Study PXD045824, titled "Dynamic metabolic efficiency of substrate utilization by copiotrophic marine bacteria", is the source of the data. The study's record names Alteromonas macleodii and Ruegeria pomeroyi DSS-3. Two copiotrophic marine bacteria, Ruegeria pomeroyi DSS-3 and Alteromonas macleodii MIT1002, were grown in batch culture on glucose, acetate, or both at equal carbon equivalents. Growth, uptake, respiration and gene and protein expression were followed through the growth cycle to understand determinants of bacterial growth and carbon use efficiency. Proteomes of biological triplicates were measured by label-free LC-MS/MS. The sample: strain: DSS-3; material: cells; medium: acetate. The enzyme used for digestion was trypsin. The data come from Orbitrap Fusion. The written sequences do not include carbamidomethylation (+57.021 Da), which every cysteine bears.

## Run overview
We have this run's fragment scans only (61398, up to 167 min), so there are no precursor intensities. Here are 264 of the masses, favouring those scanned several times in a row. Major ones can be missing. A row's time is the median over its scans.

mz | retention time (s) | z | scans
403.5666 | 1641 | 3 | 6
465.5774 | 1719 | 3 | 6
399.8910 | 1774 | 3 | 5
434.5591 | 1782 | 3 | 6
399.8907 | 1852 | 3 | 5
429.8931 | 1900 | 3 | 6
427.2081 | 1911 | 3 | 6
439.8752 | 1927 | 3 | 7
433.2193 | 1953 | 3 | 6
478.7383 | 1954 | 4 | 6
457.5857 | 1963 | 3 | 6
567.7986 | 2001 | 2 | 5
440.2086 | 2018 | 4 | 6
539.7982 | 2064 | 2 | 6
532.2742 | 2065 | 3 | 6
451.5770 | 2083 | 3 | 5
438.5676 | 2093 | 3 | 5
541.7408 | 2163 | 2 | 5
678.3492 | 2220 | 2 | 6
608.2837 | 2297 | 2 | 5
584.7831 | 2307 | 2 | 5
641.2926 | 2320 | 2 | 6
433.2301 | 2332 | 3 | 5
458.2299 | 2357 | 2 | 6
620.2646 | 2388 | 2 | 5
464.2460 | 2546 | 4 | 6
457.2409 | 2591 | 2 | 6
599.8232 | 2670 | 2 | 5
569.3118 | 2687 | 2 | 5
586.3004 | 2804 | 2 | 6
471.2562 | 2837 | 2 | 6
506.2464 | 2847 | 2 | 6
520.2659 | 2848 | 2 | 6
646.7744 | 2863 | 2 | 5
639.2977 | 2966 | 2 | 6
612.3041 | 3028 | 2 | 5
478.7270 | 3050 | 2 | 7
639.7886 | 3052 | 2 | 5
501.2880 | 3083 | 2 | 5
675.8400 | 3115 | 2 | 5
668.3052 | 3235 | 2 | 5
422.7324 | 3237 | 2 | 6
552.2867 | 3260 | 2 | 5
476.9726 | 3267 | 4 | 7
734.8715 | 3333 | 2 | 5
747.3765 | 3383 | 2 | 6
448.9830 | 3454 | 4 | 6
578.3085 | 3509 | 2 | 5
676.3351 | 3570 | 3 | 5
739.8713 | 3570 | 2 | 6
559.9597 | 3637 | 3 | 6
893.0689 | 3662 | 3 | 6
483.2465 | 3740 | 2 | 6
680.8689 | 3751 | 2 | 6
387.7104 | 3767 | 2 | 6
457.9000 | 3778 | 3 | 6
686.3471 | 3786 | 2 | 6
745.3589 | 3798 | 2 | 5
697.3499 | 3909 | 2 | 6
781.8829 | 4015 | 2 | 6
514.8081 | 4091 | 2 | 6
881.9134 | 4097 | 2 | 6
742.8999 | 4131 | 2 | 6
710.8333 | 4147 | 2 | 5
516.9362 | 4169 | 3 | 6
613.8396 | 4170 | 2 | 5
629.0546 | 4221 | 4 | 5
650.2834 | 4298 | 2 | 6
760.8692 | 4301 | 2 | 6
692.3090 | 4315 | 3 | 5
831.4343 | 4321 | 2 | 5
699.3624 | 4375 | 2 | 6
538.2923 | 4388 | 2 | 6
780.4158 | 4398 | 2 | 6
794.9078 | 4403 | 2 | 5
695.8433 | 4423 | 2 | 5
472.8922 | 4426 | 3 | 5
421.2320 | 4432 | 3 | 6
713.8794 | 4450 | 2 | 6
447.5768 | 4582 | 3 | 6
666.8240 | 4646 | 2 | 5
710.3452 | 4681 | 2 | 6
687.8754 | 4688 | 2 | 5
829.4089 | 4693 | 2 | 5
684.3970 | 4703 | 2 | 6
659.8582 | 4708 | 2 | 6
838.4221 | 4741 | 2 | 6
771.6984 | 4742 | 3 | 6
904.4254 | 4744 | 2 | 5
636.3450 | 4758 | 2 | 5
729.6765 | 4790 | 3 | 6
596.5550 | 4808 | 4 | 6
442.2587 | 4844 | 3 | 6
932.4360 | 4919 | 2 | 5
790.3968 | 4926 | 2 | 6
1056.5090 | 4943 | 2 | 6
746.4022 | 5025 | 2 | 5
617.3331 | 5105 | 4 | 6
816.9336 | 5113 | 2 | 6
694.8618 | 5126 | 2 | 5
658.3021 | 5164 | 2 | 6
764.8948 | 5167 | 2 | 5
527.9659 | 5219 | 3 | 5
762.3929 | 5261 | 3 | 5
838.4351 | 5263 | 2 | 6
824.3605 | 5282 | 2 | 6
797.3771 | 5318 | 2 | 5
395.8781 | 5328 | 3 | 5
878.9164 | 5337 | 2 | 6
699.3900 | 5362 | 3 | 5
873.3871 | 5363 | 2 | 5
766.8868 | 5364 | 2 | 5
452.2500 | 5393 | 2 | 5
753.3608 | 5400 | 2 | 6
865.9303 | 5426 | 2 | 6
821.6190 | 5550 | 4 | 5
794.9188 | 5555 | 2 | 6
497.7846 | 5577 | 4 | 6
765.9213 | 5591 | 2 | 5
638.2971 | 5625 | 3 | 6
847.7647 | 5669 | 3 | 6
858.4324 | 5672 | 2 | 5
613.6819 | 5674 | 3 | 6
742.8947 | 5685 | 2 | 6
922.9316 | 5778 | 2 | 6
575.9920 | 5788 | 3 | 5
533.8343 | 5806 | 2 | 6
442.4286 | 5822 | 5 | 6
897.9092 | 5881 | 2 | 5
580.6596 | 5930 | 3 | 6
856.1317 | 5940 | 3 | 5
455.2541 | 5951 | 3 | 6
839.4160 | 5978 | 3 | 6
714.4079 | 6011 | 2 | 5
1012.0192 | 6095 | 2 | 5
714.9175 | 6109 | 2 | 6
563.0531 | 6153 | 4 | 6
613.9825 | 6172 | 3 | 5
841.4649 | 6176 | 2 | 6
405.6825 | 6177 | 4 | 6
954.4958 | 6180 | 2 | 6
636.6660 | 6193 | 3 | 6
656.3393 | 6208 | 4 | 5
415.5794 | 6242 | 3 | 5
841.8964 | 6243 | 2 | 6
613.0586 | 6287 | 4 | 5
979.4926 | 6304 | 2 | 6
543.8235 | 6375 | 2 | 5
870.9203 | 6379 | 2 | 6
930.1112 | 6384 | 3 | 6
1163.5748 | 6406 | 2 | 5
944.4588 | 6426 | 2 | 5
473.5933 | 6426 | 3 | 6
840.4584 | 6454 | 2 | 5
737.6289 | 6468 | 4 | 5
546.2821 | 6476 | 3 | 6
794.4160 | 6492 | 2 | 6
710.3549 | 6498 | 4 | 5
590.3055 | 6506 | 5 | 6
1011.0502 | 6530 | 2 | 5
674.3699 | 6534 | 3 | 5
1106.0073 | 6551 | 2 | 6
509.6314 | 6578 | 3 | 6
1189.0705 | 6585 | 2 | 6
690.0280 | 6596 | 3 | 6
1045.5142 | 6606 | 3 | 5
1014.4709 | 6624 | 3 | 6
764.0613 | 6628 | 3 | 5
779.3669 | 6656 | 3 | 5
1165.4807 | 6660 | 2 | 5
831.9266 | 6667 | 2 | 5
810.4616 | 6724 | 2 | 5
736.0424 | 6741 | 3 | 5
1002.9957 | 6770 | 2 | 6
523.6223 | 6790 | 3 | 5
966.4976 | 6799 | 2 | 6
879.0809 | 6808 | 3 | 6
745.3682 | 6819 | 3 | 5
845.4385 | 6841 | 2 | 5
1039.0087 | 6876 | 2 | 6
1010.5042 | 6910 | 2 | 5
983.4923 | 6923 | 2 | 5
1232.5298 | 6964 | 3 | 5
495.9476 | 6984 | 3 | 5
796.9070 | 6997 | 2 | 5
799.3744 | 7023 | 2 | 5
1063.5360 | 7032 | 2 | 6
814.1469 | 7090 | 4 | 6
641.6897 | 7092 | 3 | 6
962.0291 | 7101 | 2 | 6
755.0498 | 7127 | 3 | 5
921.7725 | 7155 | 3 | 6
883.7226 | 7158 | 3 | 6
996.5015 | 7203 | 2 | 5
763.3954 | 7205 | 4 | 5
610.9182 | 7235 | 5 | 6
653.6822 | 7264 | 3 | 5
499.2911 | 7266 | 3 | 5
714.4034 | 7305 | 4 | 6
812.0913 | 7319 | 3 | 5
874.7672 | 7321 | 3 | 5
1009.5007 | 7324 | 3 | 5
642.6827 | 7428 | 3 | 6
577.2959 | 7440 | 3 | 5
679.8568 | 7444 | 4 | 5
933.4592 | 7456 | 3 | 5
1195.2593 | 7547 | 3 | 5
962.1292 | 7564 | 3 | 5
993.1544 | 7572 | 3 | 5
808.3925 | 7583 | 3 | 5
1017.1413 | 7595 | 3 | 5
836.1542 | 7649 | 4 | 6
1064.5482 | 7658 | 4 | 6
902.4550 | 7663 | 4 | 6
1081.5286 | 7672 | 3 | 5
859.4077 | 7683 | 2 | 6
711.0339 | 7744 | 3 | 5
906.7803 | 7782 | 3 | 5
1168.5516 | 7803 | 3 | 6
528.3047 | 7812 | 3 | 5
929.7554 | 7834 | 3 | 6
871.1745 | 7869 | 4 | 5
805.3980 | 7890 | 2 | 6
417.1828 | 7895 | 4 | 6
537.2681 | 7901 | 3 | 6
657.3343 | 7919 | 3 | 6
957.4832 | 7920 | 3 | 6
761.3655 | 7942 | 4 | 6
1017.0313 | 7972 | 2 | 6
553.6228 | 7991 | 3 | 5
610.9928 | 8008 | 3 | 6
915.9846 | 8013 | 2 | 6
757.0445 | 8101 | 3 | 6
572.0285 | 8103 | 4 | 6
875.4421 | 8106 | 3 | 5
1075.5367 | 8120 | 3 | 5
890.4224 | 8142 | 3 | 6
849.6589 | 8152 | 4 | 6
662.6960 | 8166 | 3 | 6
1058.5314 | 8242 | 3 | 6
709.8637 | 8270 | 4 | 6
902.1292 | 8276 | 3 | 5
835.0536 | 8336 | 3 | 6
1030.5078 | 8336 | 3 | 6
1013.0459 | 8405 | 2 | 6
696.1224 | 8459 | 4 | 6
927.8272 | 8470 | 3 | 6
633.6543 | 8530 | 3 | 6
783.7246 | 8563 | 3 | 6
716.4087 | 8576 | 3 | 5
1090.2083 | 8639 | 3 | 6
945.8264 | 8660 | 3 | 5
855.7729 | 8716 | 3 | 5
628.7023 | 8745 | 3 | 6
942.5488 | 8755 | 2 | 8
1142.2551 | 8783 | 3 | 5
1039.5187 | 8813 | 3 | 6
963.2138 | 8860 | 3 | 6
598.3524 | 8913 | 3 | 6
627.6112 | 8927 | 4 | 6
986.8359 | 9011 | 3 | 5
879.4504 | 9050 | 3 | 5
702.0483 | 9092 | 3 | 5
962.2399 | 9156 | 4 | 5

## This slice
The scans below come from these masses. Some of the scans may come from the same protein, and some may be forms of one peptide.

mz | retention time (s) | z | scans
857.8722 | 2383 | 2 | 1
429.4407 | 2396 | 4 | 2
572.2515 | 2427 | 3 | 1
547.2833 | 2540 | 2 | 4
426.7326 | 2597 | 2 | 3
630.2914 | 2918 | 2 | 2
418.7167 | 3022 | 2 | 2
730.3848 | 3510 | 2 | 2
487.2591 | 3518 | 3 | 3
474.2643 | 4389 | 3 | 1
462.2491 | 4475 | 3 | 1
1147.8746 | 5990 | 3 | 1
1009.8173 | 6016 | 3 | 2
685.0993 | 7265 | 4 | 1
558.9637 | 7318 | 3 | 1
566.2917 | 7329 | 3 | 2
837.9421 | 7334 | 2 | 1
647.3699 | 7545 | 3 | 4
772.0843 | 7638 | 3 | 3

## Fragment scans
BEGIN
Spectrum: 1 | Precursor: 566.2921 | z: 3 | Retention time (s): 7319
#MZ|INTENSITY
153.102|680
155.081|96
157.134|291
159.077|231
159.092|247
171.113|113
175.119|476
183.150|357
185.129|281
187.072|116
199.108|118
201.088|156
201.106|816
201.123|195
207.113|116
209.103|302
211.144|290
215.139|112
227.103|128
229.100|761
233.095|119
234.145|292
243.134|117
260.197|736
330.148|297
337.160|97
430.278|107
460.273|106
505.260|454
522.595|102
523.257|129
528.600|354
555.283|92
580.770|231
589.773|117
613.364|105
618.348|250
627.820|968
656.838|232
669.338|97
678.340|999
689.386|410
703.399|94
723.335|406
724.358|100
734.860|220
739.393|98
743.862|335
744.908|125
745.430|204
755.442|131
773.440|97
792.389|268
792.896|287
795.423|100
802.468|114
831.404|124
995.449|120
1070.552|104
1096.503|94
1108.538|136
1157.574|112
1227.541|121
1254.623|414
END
Proposed sequence: no peptide assigned

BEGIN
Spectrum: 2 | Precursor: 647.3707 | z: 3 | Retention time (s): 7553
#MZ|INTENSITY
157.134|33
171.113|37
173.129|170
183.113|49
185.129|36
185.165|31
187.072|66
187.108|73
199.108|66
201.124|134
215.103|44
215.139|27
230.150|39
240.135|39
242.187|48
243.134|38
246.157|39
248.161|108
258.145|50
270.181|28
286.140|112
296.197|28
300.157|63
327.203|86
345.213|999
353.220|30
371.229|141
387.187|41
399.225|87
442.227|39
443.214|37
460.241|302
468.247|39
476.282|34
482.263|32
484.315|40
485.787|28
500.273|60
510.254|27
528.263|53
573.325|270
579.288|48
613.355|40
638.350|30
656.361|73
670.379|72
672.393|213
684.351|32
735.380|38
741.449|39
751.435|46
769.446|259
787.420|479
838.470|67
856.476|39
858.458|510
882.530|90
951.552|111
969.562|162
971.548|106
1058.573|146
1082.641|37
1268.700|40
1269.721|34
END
Proposed sequence: IKELEGVLSLADVIDPTK (confidence 99%)
Peak labels: 345.21 -> y3; 858.46 -> y8; 787.42 -> y7; 460.24 -> y4; 573.33 -> y5; 769.45 -> b7; 672.39 -> y6; 173.13 -> int(LS-CO); 969.56 -> b9; 1058.57 -> y10; 371.23 -> b3; 201.12 -> int(LS); 286.14 -> int(EGV); 951.55 -> b9-H2O; 248.16 -> y2; 971.55 -> y9; 882.53 -> b8; 399.23 -> int(LEGV); 327.20 -> y3-H2O; 187.11 -> int(DV-CO); 670.38 -> b6; 199.11 -> int(PT); 187.07 -> int(EG); 300.16 -> int(LEG); 500.27 -> int(KELE); 258.15 -> int(KE); 183.11 -> int(LS-H2O); 242.19 -> b2; 751.44 -> b7-H2O; 215.10 -> int(DV); 387.19 -> int(SLAD); 613.36 -> b5; 1268.70 -> b12; 484.32 -> b4; 442.23 -> y4-H2O; 741.45 -> a7; 230.15 -> y2-H2O; 240.14 -> int(KE-H2O); 243.13 -> int(EL); 171.11 -> int(PT-CO); 443.21 -> y4-NH3; 1082.64 -> b10; 185.13 -> int(LA); 476.28 -> b9-H2O^2; 157.13 -> int(LA-CO); 353.22 -> b3-H2O; 270.18 -> int(GVL); 215.14 -> int(EL-CO)

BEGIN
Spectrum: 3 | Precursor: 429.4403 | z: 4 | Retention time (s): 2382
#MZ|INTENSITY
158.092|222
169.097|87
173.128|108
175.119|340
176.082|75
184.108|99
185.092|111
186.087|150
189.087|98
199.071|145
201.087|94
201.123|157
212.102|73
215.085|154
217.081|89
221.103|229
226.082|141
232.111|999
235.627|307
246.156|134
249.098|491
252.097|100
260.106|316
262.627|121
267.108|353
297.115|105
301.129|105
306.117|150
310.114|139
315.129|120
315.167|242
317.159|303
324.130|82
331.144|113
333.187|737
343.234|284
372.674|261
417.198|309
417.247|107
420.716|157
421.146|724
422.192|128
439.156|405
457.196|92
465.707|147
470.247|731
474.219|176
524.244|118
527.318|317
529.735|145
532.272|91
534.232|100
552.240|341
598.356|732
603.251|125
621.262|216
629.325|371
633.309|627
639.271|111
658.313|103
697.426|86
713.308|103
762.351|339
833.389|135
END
Proposed sequence: EHGDLSENAEYHSAR (confidence 99%)
Peak labels: 333.19 -> y3; 470.25 -> y4; 421.15 -> b4-H2O; 633.31 -> y5; 249.10 -> b2-H2O; 439.16 -> b4; 267.11 -> b2; 552.24 -> b5; 175.12 -> y1; 762.35 -> y6; 417.20 -> y7^2; 235.63 -> y4^2; 317.16 -> y5^2; 372.67 -> y6-H2O^2; 158.09 -> y1-NH3; 621.26 -> b6-H2O; 474.22 -> y8^2; 201.12 -> int(LS); 306.12 -> b3-H2O; 186.09 -> int(NA); 465.71 -> y8-NH3^2; 529.74 -> y9-H2O^2; 199.07 -> int(SE-H2O); 310.11 -> int(HGD); 833.39 -> y7; 246.16 -> y2; 315.13 -> int(ENA); 524.24 -> a5; 639.27 -> b6; 173.13 -> int(LS-CO); 301.13 -> int(YH); 534.23 -> b5-H2O; 189.09 -> int(SE-CO); 201.09 -> int(AE); 217.08 -> int(SE); 324.13 -> b3

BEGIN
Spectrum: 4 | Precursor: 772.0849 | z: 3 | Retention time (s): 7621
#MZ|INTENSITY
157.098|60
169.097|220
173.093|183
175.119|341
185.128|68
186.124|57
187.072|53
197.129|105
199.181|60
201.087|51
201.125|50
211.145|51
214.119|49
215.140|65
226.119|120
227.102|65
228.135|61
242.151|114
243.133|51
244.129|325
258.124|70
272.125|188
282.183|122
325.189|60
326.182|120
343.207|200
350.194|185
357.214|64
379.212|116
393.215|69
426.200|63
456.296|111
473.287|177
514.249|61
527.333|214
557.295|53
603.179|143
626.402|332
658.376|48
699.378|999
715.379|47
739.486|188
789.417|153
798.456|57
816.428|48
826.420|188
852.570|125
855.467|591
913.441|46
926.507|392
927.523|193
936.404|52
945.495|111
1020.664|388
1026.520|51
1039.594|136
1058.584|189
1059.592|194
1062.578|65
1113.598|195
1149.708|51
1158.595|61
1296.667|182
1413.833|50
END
Proposed sequence: TAALFSAATEVGGVIAGVPEAQVR (confidence 90%)
Peak labels: 699.38 -> y6; 855.47 -> y8; 926.51 -> y9; 175.12 -> y1; 244.13 -> b3; 350.19 -> y6^2; 173.09 -> b2; 473.29 -> y4; 1039.59 -> y10; 226.12 -> b3-H2O; 242.15 -> int(IAG); 197.13 -> int(VP); 185.13 -> int(AL); 227.10 -> int(PE); 1062.58 -> y22-H2O^2; 357.21 -> b4; 426.20 -> int(PEAQ); 1158.60 -> b13-H2O; 228.14 -> int(QV); 325.19 -> int(AGVP); 157.10 -> int(VG); 798.46 -> y7; 201.09 -> int(EA); 214.12 -> int(VGG); 816.43 -> b9-H2O; 715.38 -> b8-H2O

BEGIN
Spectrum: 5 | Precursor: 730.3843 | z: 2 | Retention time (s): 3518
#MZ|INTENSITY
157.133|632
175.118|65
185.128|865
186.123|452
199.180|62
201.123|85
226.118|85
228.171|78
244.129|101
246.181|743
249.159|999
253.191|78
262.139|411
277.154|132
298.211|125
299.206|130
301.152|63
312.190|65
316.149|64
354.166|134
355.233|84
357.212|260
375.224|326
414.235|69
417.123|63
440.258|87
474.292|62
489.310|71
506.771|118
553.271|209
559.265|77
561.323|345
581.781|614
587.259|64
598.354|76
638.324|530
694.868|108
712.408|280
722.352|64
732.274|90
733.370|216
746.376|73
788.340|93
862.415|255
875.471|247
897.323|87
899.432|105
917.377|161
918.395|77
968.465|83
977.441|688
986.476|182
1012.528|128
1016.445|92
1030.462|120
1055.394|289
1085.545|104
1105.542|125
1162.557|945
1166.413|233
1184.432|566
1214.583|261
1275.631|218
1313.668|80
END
Proposed sequence: ALIGKDEGDSVEVK (confidence 99%)
Peak labels: 1162.56 -> y11; 185.13 -> b2; 246.18 -> y2; 977.44 -> y9; 157.13 -> a2; 581.78 -> y11^2; 638.32 -> y12^2; 186.12 -> int(GK); 561.32 -> y5; 375.22 -> y3; 1214.58 -> b12; 357.21 -> y3-H2O; 862.42 -> y8; 1275.63 -> y12; 733.37 -> y7; 553.27 -> y10^2; 986.48 -> b10; 299.21 -> int(IGK); 1105.54 -> y10; 298.21 -> b3; 694.87 -> y13^2; 1085.55 -> b11; 244.13 -> int(KD); 355.23 -> b4; 968.47 -> b10-H2O; 228.17 -> y2-H2O; 598.35 -> b6; 414.24 -> int(IGKD); 316.15 -> int(SVE); 417.12 -> int(DEGD); 301.15 -> int(GKD); 474.29 -> y4

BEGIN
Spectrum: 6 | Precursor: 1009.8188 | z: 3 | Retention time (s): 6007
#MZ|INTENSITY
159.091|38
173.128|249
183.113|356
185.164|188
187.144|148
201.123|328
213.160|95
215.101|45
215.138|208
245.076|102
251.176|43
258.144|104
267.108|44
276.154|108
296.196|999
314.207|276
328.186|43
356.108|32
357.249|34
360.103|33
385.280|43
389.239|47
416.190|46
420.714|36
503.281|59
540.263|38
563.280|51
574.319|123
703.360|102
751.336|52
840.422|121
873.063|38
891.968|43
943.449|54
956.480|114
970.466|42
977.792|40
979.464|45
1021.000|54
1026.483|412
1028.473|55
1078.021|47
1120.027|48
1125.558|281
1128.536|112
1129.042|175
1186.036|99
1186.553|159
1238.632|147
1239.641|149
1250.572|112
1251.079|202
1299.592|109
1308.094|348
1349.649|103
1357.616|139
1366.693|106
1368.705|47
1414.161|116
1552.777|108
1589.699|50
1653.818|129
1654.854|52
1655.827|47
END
Proposed sequence: VTLVDEDTDEEKTWQIVGEHEANIEK (confidence 99%)
Peak labels: 296.20 -> b3-H2O; 1026.48 -> y9; 183.11 -> b2-H2O; 1308.09 -> y22^2; 201.12 -> b2; 1125.56 -> y10; 314.21 -> b3; 173.13 -> a2; 215.14 -> int(TL); 1251.08 -> y21^2 M+1; 185.16 -> int(LV-CO); 1129.04 -> y19^2 M+1; 1239.64 -> y11 M+1; 187.14 -> int(TL-CO); 1238.63 -> y11; 1357.62 -> y23^2; 1653.82 -> y14; 574.32 -> y5; 840.42 -> y7; 1414.16 -> y24^2; 1128.54 -> y19^2; 1250.57 -> y21^2; 1299.59 -> y22-NH3^2; 1552.78 -> y13; 276.15 -> y2; 1366.69 -> y12; 258.14 -> y2-H2O; 1349.65 -> y12-NH3; 245.08 -> int(DE); 703.36 -> y6; 213.16 -> int(LV); 503.28 -> y4; 1021.00 -> b18-H2O^2; 943.45 -> b16-NH3^2; 563.28 -> y10^2; 1120.03 -> y19-NH3^2; 1078.02 -> y18^2; 389.24 -> y3; 416.19 -> int(TWQ); 215.10 -> int(VD); 267.11 -> int(EH); 328.19 -> int(LVD); 159.09 -> imm(W); 420.71 -> y7^2; 360.10 -> int(DED)

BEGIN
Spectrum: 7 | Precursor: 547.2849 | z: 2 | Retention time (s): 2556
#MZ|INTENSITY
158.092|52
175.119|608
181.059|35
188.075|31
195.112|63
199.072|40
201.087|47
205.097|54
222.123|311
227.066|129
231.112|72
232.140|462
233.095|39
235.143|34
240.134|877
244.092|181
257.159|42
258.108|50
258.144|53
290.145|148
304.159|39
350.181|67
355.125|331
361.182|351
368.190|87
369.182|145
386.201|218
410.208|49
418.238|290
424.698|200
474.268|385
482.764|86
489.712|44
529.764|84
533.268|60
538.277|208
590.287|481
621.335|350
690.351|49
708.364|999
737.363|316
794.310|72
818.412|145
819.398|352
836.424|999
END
Proposed sequence: EKQSFIEGR (confidence 99%)
Peak labels: 708.36 -> y6; 836.42 -> y7; 240.13 -> b2-H2O; 175.12 -> y1; 232.14 -> y2; 474.27 -> y4; 819.40 -> y7-NH3; 361.18 -> y3; 621.34 -> y5; 386.20 -> b3; 538.28 -> precursor-H2O^2; 818.41 -> y7-H2O; 368.19 -> b3-H2O; 482.76 -> y8^2; 258.14 -> b2; 158.09 -> y1-NH3; 690.35 -> y6-H2O; 257.16 -> int(KQ)

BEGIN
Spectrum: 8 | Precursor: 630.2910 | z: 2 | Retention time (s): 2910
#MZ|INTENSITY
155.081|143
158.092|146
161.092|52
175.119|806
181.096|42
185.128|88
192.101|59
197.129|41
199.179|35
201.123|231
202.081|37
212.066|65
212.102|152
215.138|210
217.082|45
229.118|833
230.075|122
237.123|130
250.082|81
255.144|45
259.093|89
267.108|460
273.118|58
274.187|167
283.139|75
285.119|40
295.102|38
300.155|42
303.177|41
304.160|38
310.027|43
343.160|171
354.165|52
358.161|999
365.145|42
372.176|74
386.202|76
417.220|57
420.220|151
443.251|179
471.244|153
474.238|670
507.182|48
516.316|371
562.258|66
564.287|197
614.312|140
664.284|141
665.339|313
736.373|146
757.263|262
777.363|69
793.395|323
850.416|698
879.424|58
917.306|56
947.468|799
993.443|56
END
Proposed sequence: unknown

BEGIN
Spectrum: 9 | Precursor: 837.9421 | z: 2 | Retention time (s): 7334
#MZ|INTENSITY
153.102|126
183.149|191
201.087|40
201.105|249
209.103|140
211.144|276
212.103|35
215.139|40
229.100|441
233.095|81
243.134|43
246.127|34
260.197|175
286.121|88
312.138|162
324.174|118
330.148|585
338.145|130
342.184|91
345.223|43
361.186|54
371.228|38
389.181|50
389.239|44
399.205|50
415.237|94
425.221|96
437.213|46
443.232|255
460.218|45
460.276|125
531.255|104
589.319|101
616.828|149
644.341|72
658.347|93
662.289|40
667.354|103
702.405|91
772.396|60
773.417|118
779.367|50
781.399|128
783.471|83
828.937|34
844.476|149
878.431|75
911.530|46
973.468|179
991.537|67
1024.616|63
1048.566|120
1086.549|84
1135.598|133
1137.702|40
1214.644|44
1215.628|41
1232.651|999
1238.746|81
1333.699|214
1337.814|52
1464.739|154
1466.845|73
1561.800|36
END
Proposed sequence: IPMTPSGFAALEAELK (confidence 99%)
Peak labels: 1232.65 -> y12; 330.15 -> int(PMT); 229.10 -> int(PM); 211.14 -> b2; 443.23 -> b4; 201.11 -> int(PM-CO); 1333.70 -> y13; 183.15 -> a2; 260.20 -> y2; 312.14 -> int(PMT-H2O); 1464.74 -> y14; 844.48 -> y8; 616.83 -> y12^2; 1135.60 -> y11; 781.40 -> y15^2; 460.28 -> y4; 1048.57 -> y10; 324.17 -> b3-H2O; 531.26 -> int(PSGFAA); 667.35 -> y13^2; 589.32 -> y5; 425.22 -> b4-H2O; 415.24 -> a4; 658.35 -> y13-H2O^2; 702.41 -> y6; 342.18 -> b3; 233.10 -> int(MT); 991.54 -> y9; 772.40 -> y15-H2O^2; 389.18 -> int(PSGF); 460.22 -> int(PSGFA); 1214.64 -> y12-H2O; 389.24 -> y3; 243.13 -> int(LE); 215.14 -> int(LE-CO); 201.09 -> int(EA); 371.23 -> y3-H2O; 1561.80 -> y15; 828.94 -> precursor-H2O^2

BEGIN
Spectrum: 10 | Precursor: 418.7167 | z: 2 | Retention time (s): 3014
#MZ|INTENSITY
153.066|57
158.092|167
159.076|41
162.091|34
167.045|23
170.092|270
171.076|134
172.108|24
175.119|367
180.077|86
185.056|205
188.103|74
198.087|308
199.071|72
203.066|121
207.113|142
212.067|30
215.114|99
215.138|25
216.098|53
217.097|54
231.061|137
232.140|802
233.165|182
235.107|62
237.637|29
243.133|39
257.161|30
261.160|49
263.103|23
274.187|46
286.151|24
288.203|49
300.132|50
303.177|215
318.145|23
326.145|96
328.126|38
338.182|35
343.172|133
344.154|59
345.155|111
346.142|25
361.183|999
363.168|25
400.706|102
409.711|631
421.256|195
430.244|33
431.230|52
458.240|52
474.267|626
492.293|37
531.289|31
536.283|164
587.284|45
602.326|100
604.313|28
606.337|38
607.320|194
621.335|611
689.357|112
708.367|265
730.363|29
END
Compared with scan 7, the neutral mass is about 257.14 Da lighter. Recurring here: scan 7's y1, y2, y3, y4, y5 and y6.
Proposed sequence: QSFIEGR (confidence 99%)
Peak labels: 361.18 -> y3; 232.14 -> y2; 409.71 -> precursor-H2O^2; 474.27 -> y4; 621.34 -> y5; 175.12 -> y1; 198.09 -> b2-H2O; 708.37 -> y6; 233.17 -> int(FI-CO); 158.09 -> y1-NH3; 207.11 -> int(SF-CO); 343.17 -> y3-H2O; 345.16 -> b3-H2O; 215.11 -> y2-NH3; 188.10 -> a2; 199.07 -> b2-NH3; 235.11 -> int(SF); 344.15 -> y3-NH3; 217.10 -> int(SF-H2O); 216.10 -> b2; 458.24 -> b4-H2O; 261.16 -> int(FI); 587.28 -> b5-H2O; 243.13 -> int(IE); 237.64 -> y4^2; 604.31 -> y5-NH3; 363.17 -> b3; 346.14 -> b3-NH3; 215.14 -> int(IE-CO)

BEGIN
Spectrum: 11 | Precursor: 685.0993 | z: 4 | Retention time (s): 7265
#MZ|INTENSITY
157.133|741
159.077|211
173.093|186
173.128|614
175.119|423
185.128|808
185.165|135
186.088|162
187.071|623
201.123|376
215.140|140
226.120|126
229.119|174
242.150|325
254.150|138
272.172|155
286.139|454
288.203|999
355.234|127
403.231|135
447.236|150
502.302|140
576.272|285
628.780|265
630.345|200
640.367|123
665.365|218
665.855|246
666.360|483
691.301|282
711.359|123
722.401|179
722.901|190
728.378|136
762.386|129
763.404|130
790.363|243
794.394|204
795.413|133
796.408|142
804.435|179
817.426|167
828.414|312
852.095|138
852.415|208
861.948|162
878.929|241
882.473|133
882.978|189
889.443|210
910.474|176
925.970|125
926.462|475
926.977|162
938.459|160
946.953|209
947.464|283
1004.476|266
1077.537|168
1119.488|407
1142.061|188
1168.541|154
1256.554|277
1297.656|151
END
Proposed sequence: LAATVEFIHTATLLHDDVVDESGQR (confidence 99%)
Peak labels: 185.13 -> b2; 157.13 -> a2; 175.12 -> y1; 1119.49 -> y10; 576.27 -> y5; 691.30 -> y6; 1256.55 -> y11; 1004.48 -> y9; 628.78 -> y11^2; 790.36 -> y7; 889.44 -> y8; 946.95 -> y17^2; 794.39 -> y21^3; 938.46 -> y17-NH3^2; 447.24 -> y4

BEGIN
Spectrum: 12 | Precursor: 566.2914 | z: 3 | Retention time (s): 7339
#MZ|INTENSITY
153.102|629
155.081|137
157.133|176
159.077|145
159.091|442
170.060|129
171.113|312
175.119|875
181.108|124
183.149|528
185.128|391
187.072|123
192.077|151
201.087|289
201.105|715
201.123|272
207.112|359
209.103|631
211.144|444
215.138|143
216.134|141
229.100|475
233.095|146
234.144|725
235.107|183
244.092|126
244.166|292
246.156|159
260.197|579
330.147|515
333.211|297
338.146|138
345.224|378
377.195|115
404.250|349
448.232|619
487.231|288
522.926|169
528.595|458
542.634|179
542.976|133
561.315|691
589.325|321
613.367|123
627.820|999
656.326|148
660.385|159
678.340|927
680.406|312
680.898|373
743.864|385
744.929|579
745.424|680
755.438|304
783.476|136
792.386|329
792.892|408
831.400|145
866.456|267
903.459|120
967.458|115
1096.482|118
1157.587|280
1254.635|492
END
Proposed sequence: IPMTPSGFAALEAELK with a sodium ion in place of a proton (+21.982 Da) (unlocalised) (confidence 40%); none of these (confidence 60%)
Peak labels: 627.82 -> y12^2; 678.34 -> y13^2; 260.20 -> y2; 183.15 -> a2; 330.15 -> int(PMT); 1254.64 -> y12; 528.60 -> y15^3; 211.14 -> b2; 792.89 -> y15^2 M+1; 743.86 -> y14^2; 792.39 -> y15^2; 1157.59 -> y11; 866.46 -> y8; 831.40 -> b8

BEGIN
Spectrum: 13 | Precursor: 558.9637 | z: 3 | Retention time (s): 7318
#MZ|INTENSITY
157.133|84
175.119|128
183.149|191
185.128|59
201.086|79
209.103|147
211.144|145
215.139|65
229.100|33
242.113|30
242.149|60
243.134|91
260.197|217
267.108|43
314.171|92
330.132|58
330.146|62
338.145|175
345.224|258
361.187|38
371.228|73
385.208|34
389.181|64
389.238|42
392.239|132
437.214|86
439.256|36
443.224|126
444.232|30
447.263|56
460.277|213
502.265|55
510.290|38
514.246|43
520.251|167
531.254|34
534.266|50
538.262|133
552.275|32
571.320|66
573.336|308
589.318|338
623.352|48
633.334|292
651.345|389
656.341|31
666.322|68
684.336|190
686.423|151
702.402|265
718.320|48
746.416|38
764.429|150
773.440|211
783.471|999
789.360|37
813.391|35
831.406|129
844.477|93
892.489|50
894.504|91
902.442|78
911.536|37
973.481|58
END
The same neutral mass as scan 9, at another charge and at about the same time. Shared peaks include scan 9's b2, y2, y3, y4, y5, y6 and y8.
Proposed sequence: IPMTPSGFAALEAELK (confidence 99%)
Peak labels: 589.32 -> y5; 702.40 -> y6; 260.20 -> y2; 460.28 -> y4; 773.44 -> y7; 183.15 -> a2; 684.34 -> b7; 211.14 -> b2; 831.41 -> b8; 844.48 -> y8; 314.17 -> int(ALE); 902.44 -> b9; 371.23 -> y3-H2O; 666.32 -> b7-H2O; 389.18 -> int(PSGF); 330.15 -> int(PMT); 330.13 -> int(EAE); 973.48 -> b10; 389.24 -> y3; 813.39 -> b8-H2O; 385.21 -> int(AALE); 531.25 -> int(PSGFAA); 656.34 -> a7; 242.11 -> int(PSG)
Another precursor seems to contribute: AHEVTLLQPLLDAVR (3+, m/z 558.99): 175.12 -> y1; 209.10 -> b2; 338.15 -> b3; 345.22 -> y3; 437.21 -> b4; 538.26 -> b5; 573.34 -> y5; 651.35 -> b6; 686.42 -> y6; 764.43 -> b7; 783.47 -> y7; 892.49 -> b8; 911.54 -> y8

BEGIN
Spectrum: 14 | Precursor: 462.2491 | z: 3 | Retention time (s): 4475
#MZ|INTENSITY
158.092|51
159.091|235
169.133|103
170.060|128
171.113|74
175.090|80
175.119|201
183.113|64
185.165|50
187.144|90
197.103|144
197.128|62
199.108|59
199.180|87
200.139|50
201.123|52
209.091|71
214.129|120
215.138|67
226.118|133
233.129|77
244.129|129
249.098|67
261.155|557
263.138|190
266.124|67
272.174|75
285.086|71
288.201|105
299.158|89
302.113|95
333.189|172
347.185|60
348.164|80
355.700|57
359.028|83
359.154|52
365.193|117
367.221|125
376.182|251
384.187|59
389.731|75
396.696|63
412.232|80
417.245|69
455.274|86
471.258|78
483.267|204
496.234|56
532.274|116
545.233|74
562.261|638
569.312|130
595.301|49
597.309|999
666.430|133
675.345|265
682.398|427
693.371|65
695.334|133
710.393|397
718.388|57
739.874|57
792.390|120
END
Proposed sequence: GRPTANLLWDNK (confidence 99%)
Peak labels: 597.31 -> b6; 562.26 -> y4; 261.16 -> y2; 682.40 -> a7; 710.39 -> b7; 675.35 -> y5; 376.18 -> y3; 159.09 -> imm(W); 483.27 -> b5; 197.10 -> b2-NH3; 569.31 -> a6; 244.13 -> y2-NH3; 214.13 -> b2; 302.11 -> int(WD); 299.16 -> b6^2; 455.27 -> a5; 412.23 -> b4; 233.13 -> b5-H2O^2; 171.11 -> int(PT-CO); 545.23 -> y4-NH3; 693.37 -> b7-NH3; 347.19 -> b7-NH3^2; 384.19 -> int(PTAN); 199.11 -> int(PT); 355.70 -> b7^2; 359.15 -> y3-NH3

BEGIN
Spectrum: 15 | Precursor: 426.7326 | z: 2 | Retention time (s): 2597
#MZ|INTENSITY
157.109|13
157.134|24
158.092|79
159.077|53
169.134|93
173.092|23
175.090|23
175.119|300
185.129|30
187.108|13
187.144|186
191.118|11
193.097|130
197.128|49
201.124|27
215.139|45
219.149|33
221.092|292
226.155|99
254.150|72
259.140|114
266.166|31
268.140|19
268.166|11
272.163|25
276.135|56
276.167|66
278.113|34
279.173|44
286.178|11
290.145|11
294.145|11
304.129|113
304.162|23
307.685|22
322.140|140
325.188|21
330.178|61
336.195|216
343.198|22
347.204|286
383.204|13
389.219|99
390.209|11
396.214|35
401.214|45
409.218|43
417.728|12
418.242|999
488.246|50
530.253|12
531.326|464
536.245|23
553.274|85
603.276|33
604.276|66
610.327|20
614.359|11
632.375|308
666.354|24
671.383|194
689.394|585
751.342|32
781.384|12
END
Proposed sequence: YGTLAATR (confidence 99%)
Peak labels: 418.24 -> y4; 689.39 -> y7; 531.33 -> y5; 632.38 -> y6; 175.12 -> y1; 221.09 -> b2; 347.20 -> y3; 336.20 -> y7-H2O^2; 671.38 -> y7-H2O; 187.14 -> int(TL-CO); 322.14 -> b3; 193.10 -> a2; 259.14 -> y2-NH3; 304.13 -> b3-H2O; 158.09 -> y1-NH3; 254.15 -> int(GTL-H2O); 276.17 -> y2; 330.18 -> y3-NH3; 159.08 -> int(GT); 488.25 -> b5-H2O; 197.13 -> int(TL-H2O); 401.21 -> y4-NH3; 215.14 -> int(TL); 266.17 -> y5^2; 185.13 -> int(LA); 272.16 -> int(GTL); 157.13 -> int(LA-CO); 173.09 -> int(AT); 343.20 -> int(GTLA); 307.69 -> y6-H2O^2; 157.11 -> y1-H2O; 417.73 -> precursor-H2O^2; 294.15 -> a3; 286.18 -> int(TLA); 268.17 -> int(TLA-H2O); 614.36 -> y6-H2O

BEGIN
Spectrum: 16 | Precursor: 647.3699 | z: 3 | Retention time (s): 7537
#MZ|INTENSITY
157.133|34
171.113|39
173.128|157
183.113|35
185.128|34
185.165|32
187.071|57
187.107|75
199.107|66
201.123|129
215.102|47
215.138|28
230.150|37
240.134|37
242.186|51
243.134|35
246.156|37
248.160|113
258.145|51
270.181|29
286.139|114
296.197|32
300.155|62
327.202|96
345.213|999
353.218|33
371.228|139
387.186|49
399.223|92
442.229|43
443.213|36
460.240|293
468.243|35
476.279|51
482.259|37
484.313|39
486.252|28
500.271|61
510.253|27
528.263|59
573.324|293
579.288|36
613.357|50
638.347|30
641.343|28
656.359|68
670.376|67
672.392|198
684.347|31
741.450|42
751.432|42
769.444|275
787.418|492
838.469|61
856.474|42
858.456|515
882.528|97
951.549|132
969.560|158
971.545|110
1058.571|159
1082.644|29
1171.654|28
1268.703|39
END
The same precursor as scan 2 and at about the same time. Recurring here: scan 2's y3, y4, y5, y6, y7, y8, y9 and y10.
Proposed sequence: IKELEGVLSLADVIDPTK (confidence 99%)
Peak labels: 345.21 -> y3; 858.46 -> y8; 787.42 -> y7; 460.24 -> y4; 573.32 -> y5; 769.44 -> b7; 672.39 -> y6; 1058.57 -> y10; 969.56 -> b9; 173.13 -> int(LS-CO); 371.23 -> b3; 951.55 -> b9-H2O; 201.12 -> int(LS); 286.14 -> int(EGV); 248.16 -> y2; 971.55 -> y9; 882.53 -> b8; 327.20 -> y3-H2O; 399.22 -> int(LEGV); 187.11 -> int(DV-CO); 670.38 -> b6; 199.11 -> int(PT); 300.16 -> int(LEG); 500.27 -> int(KELE); 187.07 -> int(EG); 476.28 -> b9-H2O^2; 242.19 -> b2; 258.15 -> int(KE); 613.36 -> b5; 387.19 -> int(SLAD); 215.10 -> int(DV); 442.23 -> y4-H2O; 741.45 -> a7; 751.43 -> b7-H2O; 171.11 -> int(PT-CO); 1268.70 -> b12; 484.31 -> b4; 230.15 -> y2-H2O; 240.13 -> int(KE-H2O); 443.21 -> y4-NH3; 183.11 -> int(LS-H2O); 243.13 -> int(EL); 157.13 -> int(LA-CO); 185.13 -> int(LA); 353.22 -> b3-H2O; 1082.64 -> b10; 270.18 -> int(GVL); 215.14 -> int(EL-CO); 1171.65 -> y11

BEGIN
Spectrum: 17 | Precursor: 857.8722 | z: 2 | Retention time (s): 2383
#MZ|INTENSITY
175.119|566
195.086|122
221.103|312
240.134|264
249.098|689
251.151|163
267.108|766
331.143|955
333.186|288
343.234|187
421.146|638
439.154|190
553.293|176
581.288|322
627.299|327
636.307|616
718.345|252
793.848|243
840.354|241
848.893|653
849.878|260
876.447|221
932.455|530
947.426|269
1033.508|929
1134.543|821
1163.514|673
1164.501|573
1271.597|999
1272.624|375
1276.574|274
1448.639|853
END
Same neutral mass as scan 3, at another charge and at about the same time. Recurring here: that scan's b2, b4, y1 and y3.
Proposed sequence: EHGDLSENAEYHSAR (confidence 90%)
Peak labels: 1448.64 -> y13; 267.11 -> b2; 249.10 -> b2-H2O; 1163.51 -> y10; 421.15 -> b4-H2O; 175.12 -> y1; 333.19 -> y3; 1276.57 -> y11; 947.43 -> y8; 439.15 -> b4
Another precursor seems to contribute: VCAIHTTGSQSGNGAVR (2+, m/z 857.92): 331.14 -> b3; 932.46 -> y10; 1134.54 -> y12; 1271.60 -> y13

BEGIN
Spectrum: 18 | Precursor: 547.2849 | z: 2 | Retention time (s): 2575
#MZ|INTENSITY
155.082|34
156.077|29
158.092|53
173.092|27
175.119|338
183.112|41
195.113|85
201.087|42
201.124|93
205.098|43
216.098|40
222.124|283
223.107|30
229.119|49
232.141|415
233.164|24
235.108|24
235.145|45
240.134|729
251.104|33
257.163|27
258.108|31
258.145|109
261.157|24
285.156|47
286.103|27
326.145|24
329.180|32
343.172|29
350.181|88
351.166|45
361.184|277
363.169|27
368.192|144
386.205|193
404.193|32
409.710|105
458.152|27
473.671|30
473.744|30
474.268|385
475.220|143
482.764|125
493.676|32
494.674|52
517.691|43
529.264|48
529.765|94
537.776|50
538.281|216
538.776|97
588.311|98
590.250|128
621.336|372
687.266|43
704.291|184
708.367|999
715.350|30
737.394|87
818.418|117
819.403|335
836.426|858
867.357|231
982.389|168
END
The same precursor as scan 7 and at about the same time. Recurring here: that scan's y1, y2, y3, y4, y5, y6, y7 and y8^2.
Proposed sequence: EKQSFIEGR (confidence 99%)
Peak labels: 708.37 -> y6; 836.43 -> y7; 240.13 -> b2-H2O; 232.14 -> y2; 474.27 -> y4; 621.34 -> y5; 175.12 -> y1; 819.40 -> y7-NH3; 361.18 -> y3; 538.28 -> precursor-H2O^2; 386.21 -> b3; 368.19 -> b3-H2O; 482.76 -> y8^2; 818.42 -> y7-H2O; 258.15 -> b2; 409.71 -> y7-H2O^2; 538.78 -> precursor-NH3^2; 158.09 -> y1-NH3; 216.10 -> int(QS); 343.17 -> y3-H2O; 363.17 -> int(QSF); 257.16 -> int(KQ); 235.11 -> int(SF)

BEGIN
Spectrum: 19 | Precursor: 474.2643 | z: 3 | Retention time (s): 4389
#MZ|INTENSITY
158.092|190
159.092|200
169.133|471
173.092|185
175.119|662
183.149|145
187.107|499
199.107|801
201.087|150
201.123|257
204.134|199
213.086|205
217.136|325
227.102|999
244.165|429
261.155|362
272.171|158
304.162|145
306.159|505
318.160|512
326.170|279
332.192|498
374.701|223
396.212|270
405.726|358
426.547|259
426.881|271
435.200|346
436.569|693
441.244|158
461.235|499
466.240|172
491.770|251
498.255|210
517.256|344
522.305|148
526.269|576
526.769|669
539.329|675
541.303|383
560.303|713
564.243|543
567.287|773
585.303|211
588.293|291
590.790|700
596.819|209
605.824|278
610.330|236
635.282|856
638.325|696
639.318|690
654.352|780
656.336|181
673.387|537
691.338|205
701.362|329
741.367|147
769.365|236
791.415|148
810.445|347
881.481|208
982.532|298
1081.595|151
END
Proposed sequence: IPEVTAHLVEAGGK (confidence 99%)
Peak labels: 654.35 -> y13^2; 560.30 -> y6; 436.57 -> y13^3; 673.39 -> y7; 461.24 -> y5; 187.11 -> y2-NH3; 332.19 -> y4; 541.30 -> y11^2; 261.16 -> y3; 405.73 -> y8^2; 810.45 -> y8; 982.53 -> y10; 326.17 -> int(PEV); 605.82 -> y12^2; 491.77 -> y10^2; 374.70 -> b7^2; 498.26 -> int(PEVTA); 596.82 -> y12-H2O^2; 881.48 -> y9; 204.13 -> y2; 441.24 -> y9^2; 1081.60 -> y11; 183.15 -> a2
Another precursor seems to contribute: EALRDAMAEEMR (3+, m/z 474.56): 175.12 -> y1; 201.09 -> b2; 306.16 -> y2; 435.20 -> y3; 564.24 -> y4; 635.28 -> y5; 656.34 -> b6

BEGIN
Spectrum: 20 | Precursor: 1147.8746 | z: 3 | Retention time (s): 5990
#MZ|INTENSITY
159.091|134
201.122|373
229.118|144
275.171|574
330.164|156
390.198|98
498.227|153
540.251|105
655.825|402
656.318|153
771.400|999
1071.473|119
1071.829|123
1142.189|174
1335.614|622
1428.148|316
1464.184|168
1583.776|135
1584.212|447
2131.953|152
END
Proposed sequence: TSGFFDDVTTPQEREISHSLYDNRGNLSQK (confidence 25%); DITWASGLDENGRPIFNEDNRPGDPAAAADGAK with an M+1 precursor (confidence 25%); none of these (confidence 50%)
Different peptides fit this precursor.
Peak labels, assuming the first: 275.17 -> y2; 1584.21 -> b28^2; 1142.19 -> precursor-NH3^3; 330.16 -> int(EIS); 1071.47 -> b10; 540.25 -> b5

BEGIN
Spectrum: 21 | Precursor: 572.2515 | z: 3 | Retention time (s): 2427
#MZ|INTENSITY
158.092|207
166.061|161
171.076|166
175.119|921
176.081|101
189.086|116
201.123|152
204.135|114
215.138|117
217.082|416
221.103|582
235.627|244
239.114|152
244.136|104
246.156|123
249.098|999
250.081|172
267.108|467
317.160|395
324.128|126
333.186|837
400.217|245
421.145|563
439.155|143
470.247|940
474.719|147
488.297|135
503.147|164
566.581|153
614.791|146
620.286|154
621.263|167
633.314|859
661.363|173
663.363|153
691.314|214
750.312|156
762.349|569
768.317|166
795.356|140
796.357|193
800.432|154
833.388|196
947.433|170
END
Same neutral mass as scan 3, in a different charge state. The peaks in common include that scan's y2, y3, y4, y4^2, y5, y5^2, y6 and y7.
Proposed sequence: EHGDLSENAEYHSAR (confidence 99%)
Peak labels: 249.10 -> b2-H2O; 470.25 -> y4; 175.12 -> y1; 633.31 -> y5; 333.19 -> y3; 762.35 -> y6; 421.15 -> b4-H2O; 267.11 -> b2; 217.08 -> int(SE); 317.16 -> y5^2; 235.63 -> y4^2; 158.09 -> y1-NH3; 833.39 -> y7; 947.43 -> y8; 621.26 -> b6-H2O; 768.32 -> b7; 750.31 -> b7-H2O; 566.58 -> precursor-NH3^3; 201.12 -> int(LS); 239.11 -> a2; 439.16 -> b4; 324.13 -> b3; 246.16 -> y2; 189.09 -> int(SE-CO)

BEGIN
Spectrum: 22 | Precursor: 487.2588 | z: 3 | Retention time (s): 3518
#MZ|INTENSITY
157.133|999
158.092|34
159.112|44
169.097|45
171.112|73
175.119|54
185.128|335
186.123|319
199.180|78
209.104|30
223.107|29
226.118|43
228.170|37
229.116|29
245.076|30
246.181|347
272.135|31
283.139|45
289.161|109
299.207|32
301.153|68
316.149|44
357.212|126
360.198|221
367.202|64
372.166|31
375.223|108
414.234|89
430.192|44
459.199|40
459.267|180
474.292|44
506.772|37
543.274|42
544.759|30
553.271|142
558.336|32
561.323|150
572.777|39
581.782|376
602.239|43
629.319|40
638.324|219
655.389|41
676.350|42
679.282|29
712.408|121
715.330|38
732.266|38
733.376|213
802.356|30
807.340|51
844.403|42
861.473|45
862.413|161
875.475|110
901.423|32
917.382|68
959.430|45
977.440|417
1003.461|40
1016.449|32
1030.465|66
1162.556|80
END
The same neutral mass as scan 5, in a different charge state and at about the same time. Shared peaks include that scan's y5, y7, y8, y9, y10^2, y11, y11^2 and y12^2.
Proposed sequence: ALIGKDEGDSVEVK (confidence 99%)
Peak labels: 157.13 -> a2; 977.44 -> y9; 581.78 -> y11^2; 246.18 -> y2; 185.13 -> b2; 186.12 -> int(GK); 638.32 -> y12^2; 733.38 -> y7; 862.41 -> y8; 561.32 -> y5; 553.27 -> y10^2; 357.21 -> y3-H2O; 375.22 -> y3; 414.23 -> int(IGKD); 1162.56 -> y11; 171.11 -> int(IG); 959.43 -> y9-H2O; 430.19 -> int(GKDE); 474.29 -> y4; 316.15 -> int(SVE); 676.35 -> y6; 844.40 -> y8-H2O; 543.27 -> b11^2; 629.32 -> y12-H2O^2; 572.78 -> y11-H2O^2; 228.17 -> y2-H2O; 299.21 -> int(IGK); 544.76 -> y10-NH3^2; 245.08 -> int(DE); 229.12 -> int(VE)

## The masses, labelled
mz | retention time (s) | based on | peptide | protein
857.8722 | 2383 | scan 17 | EHGDLSENAEYHSAR | greA
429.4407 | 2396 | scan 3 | EHGDLSENAEYHSAR | greA
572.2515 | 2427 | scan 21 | EHGDLSENAEYHSAR | greA
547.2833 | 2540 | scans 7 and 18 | EKQSFIEGR | greA
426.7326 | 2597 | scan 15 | YGTLAATR | ddsA
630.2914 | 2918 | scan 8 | not assigned | -
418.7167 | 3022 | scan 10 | QSFIEGR | greA
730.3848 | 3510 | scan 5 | ALIGKDEGDSVEVK | greA
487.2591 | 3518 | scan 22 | ALIGKDEGDSVEVK | greA
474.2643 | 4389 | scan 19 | IPEVTAHLVEAGGK | ddsA
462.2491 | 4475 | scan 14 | GRPTANLLWDNK | ddsA
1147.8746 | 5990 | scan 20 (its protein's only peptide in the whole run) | TSGFFDDVTTPQEREISHSLYDNRGNLSQK (only a guess) | Type II/IV secretion system family protein (A0AB36FMX4), if the peptide is right (rests on one peptide)
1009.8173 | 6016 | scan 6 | VTLVDEDTDEEKTWQIVGEHEANIEK | greA
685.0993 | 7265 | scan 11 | LAATVEFIHTATLLHDDVVDESGQR | ddsA
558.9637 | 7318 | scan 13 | IPMTPSGFAALEAELK | greA
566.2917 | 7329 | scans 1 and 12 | IPMTPSGFAALEAELK with a sodium ion in place of a proton (+21.982 Da); the site is not settled (only a guess) | greA, if the peptide is right
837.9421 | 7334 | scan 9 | IPMTPSGFAALEAELK | greA
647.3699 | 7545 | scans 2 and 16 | IKELEGVLSLADVIDPTK | greA
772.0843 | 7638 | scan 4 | TAALFSAATEVGGVIAGVPEAQVR | ddsA

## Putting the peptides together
- Scans 2, 3, 5, 6, 7, 9, 10, 13, 16, 17, 18, 21 and 22: 7 peptides of Transcription elongation factor GreA (greA, Q5LXA4). These scans cover residues 4-19, 38-79, 90-115 and 127-140 of its 156 residues. Scan 12 may belong here too.
- Scans 4, 11, 14, 15 and 19: 5 peptides of Octaprenyl diphosphate synthase (ddsA, Q5LX97). These scans cover residues 40-53, 77-101, 103-114, 179-202 and 287-294 of its 332 residues.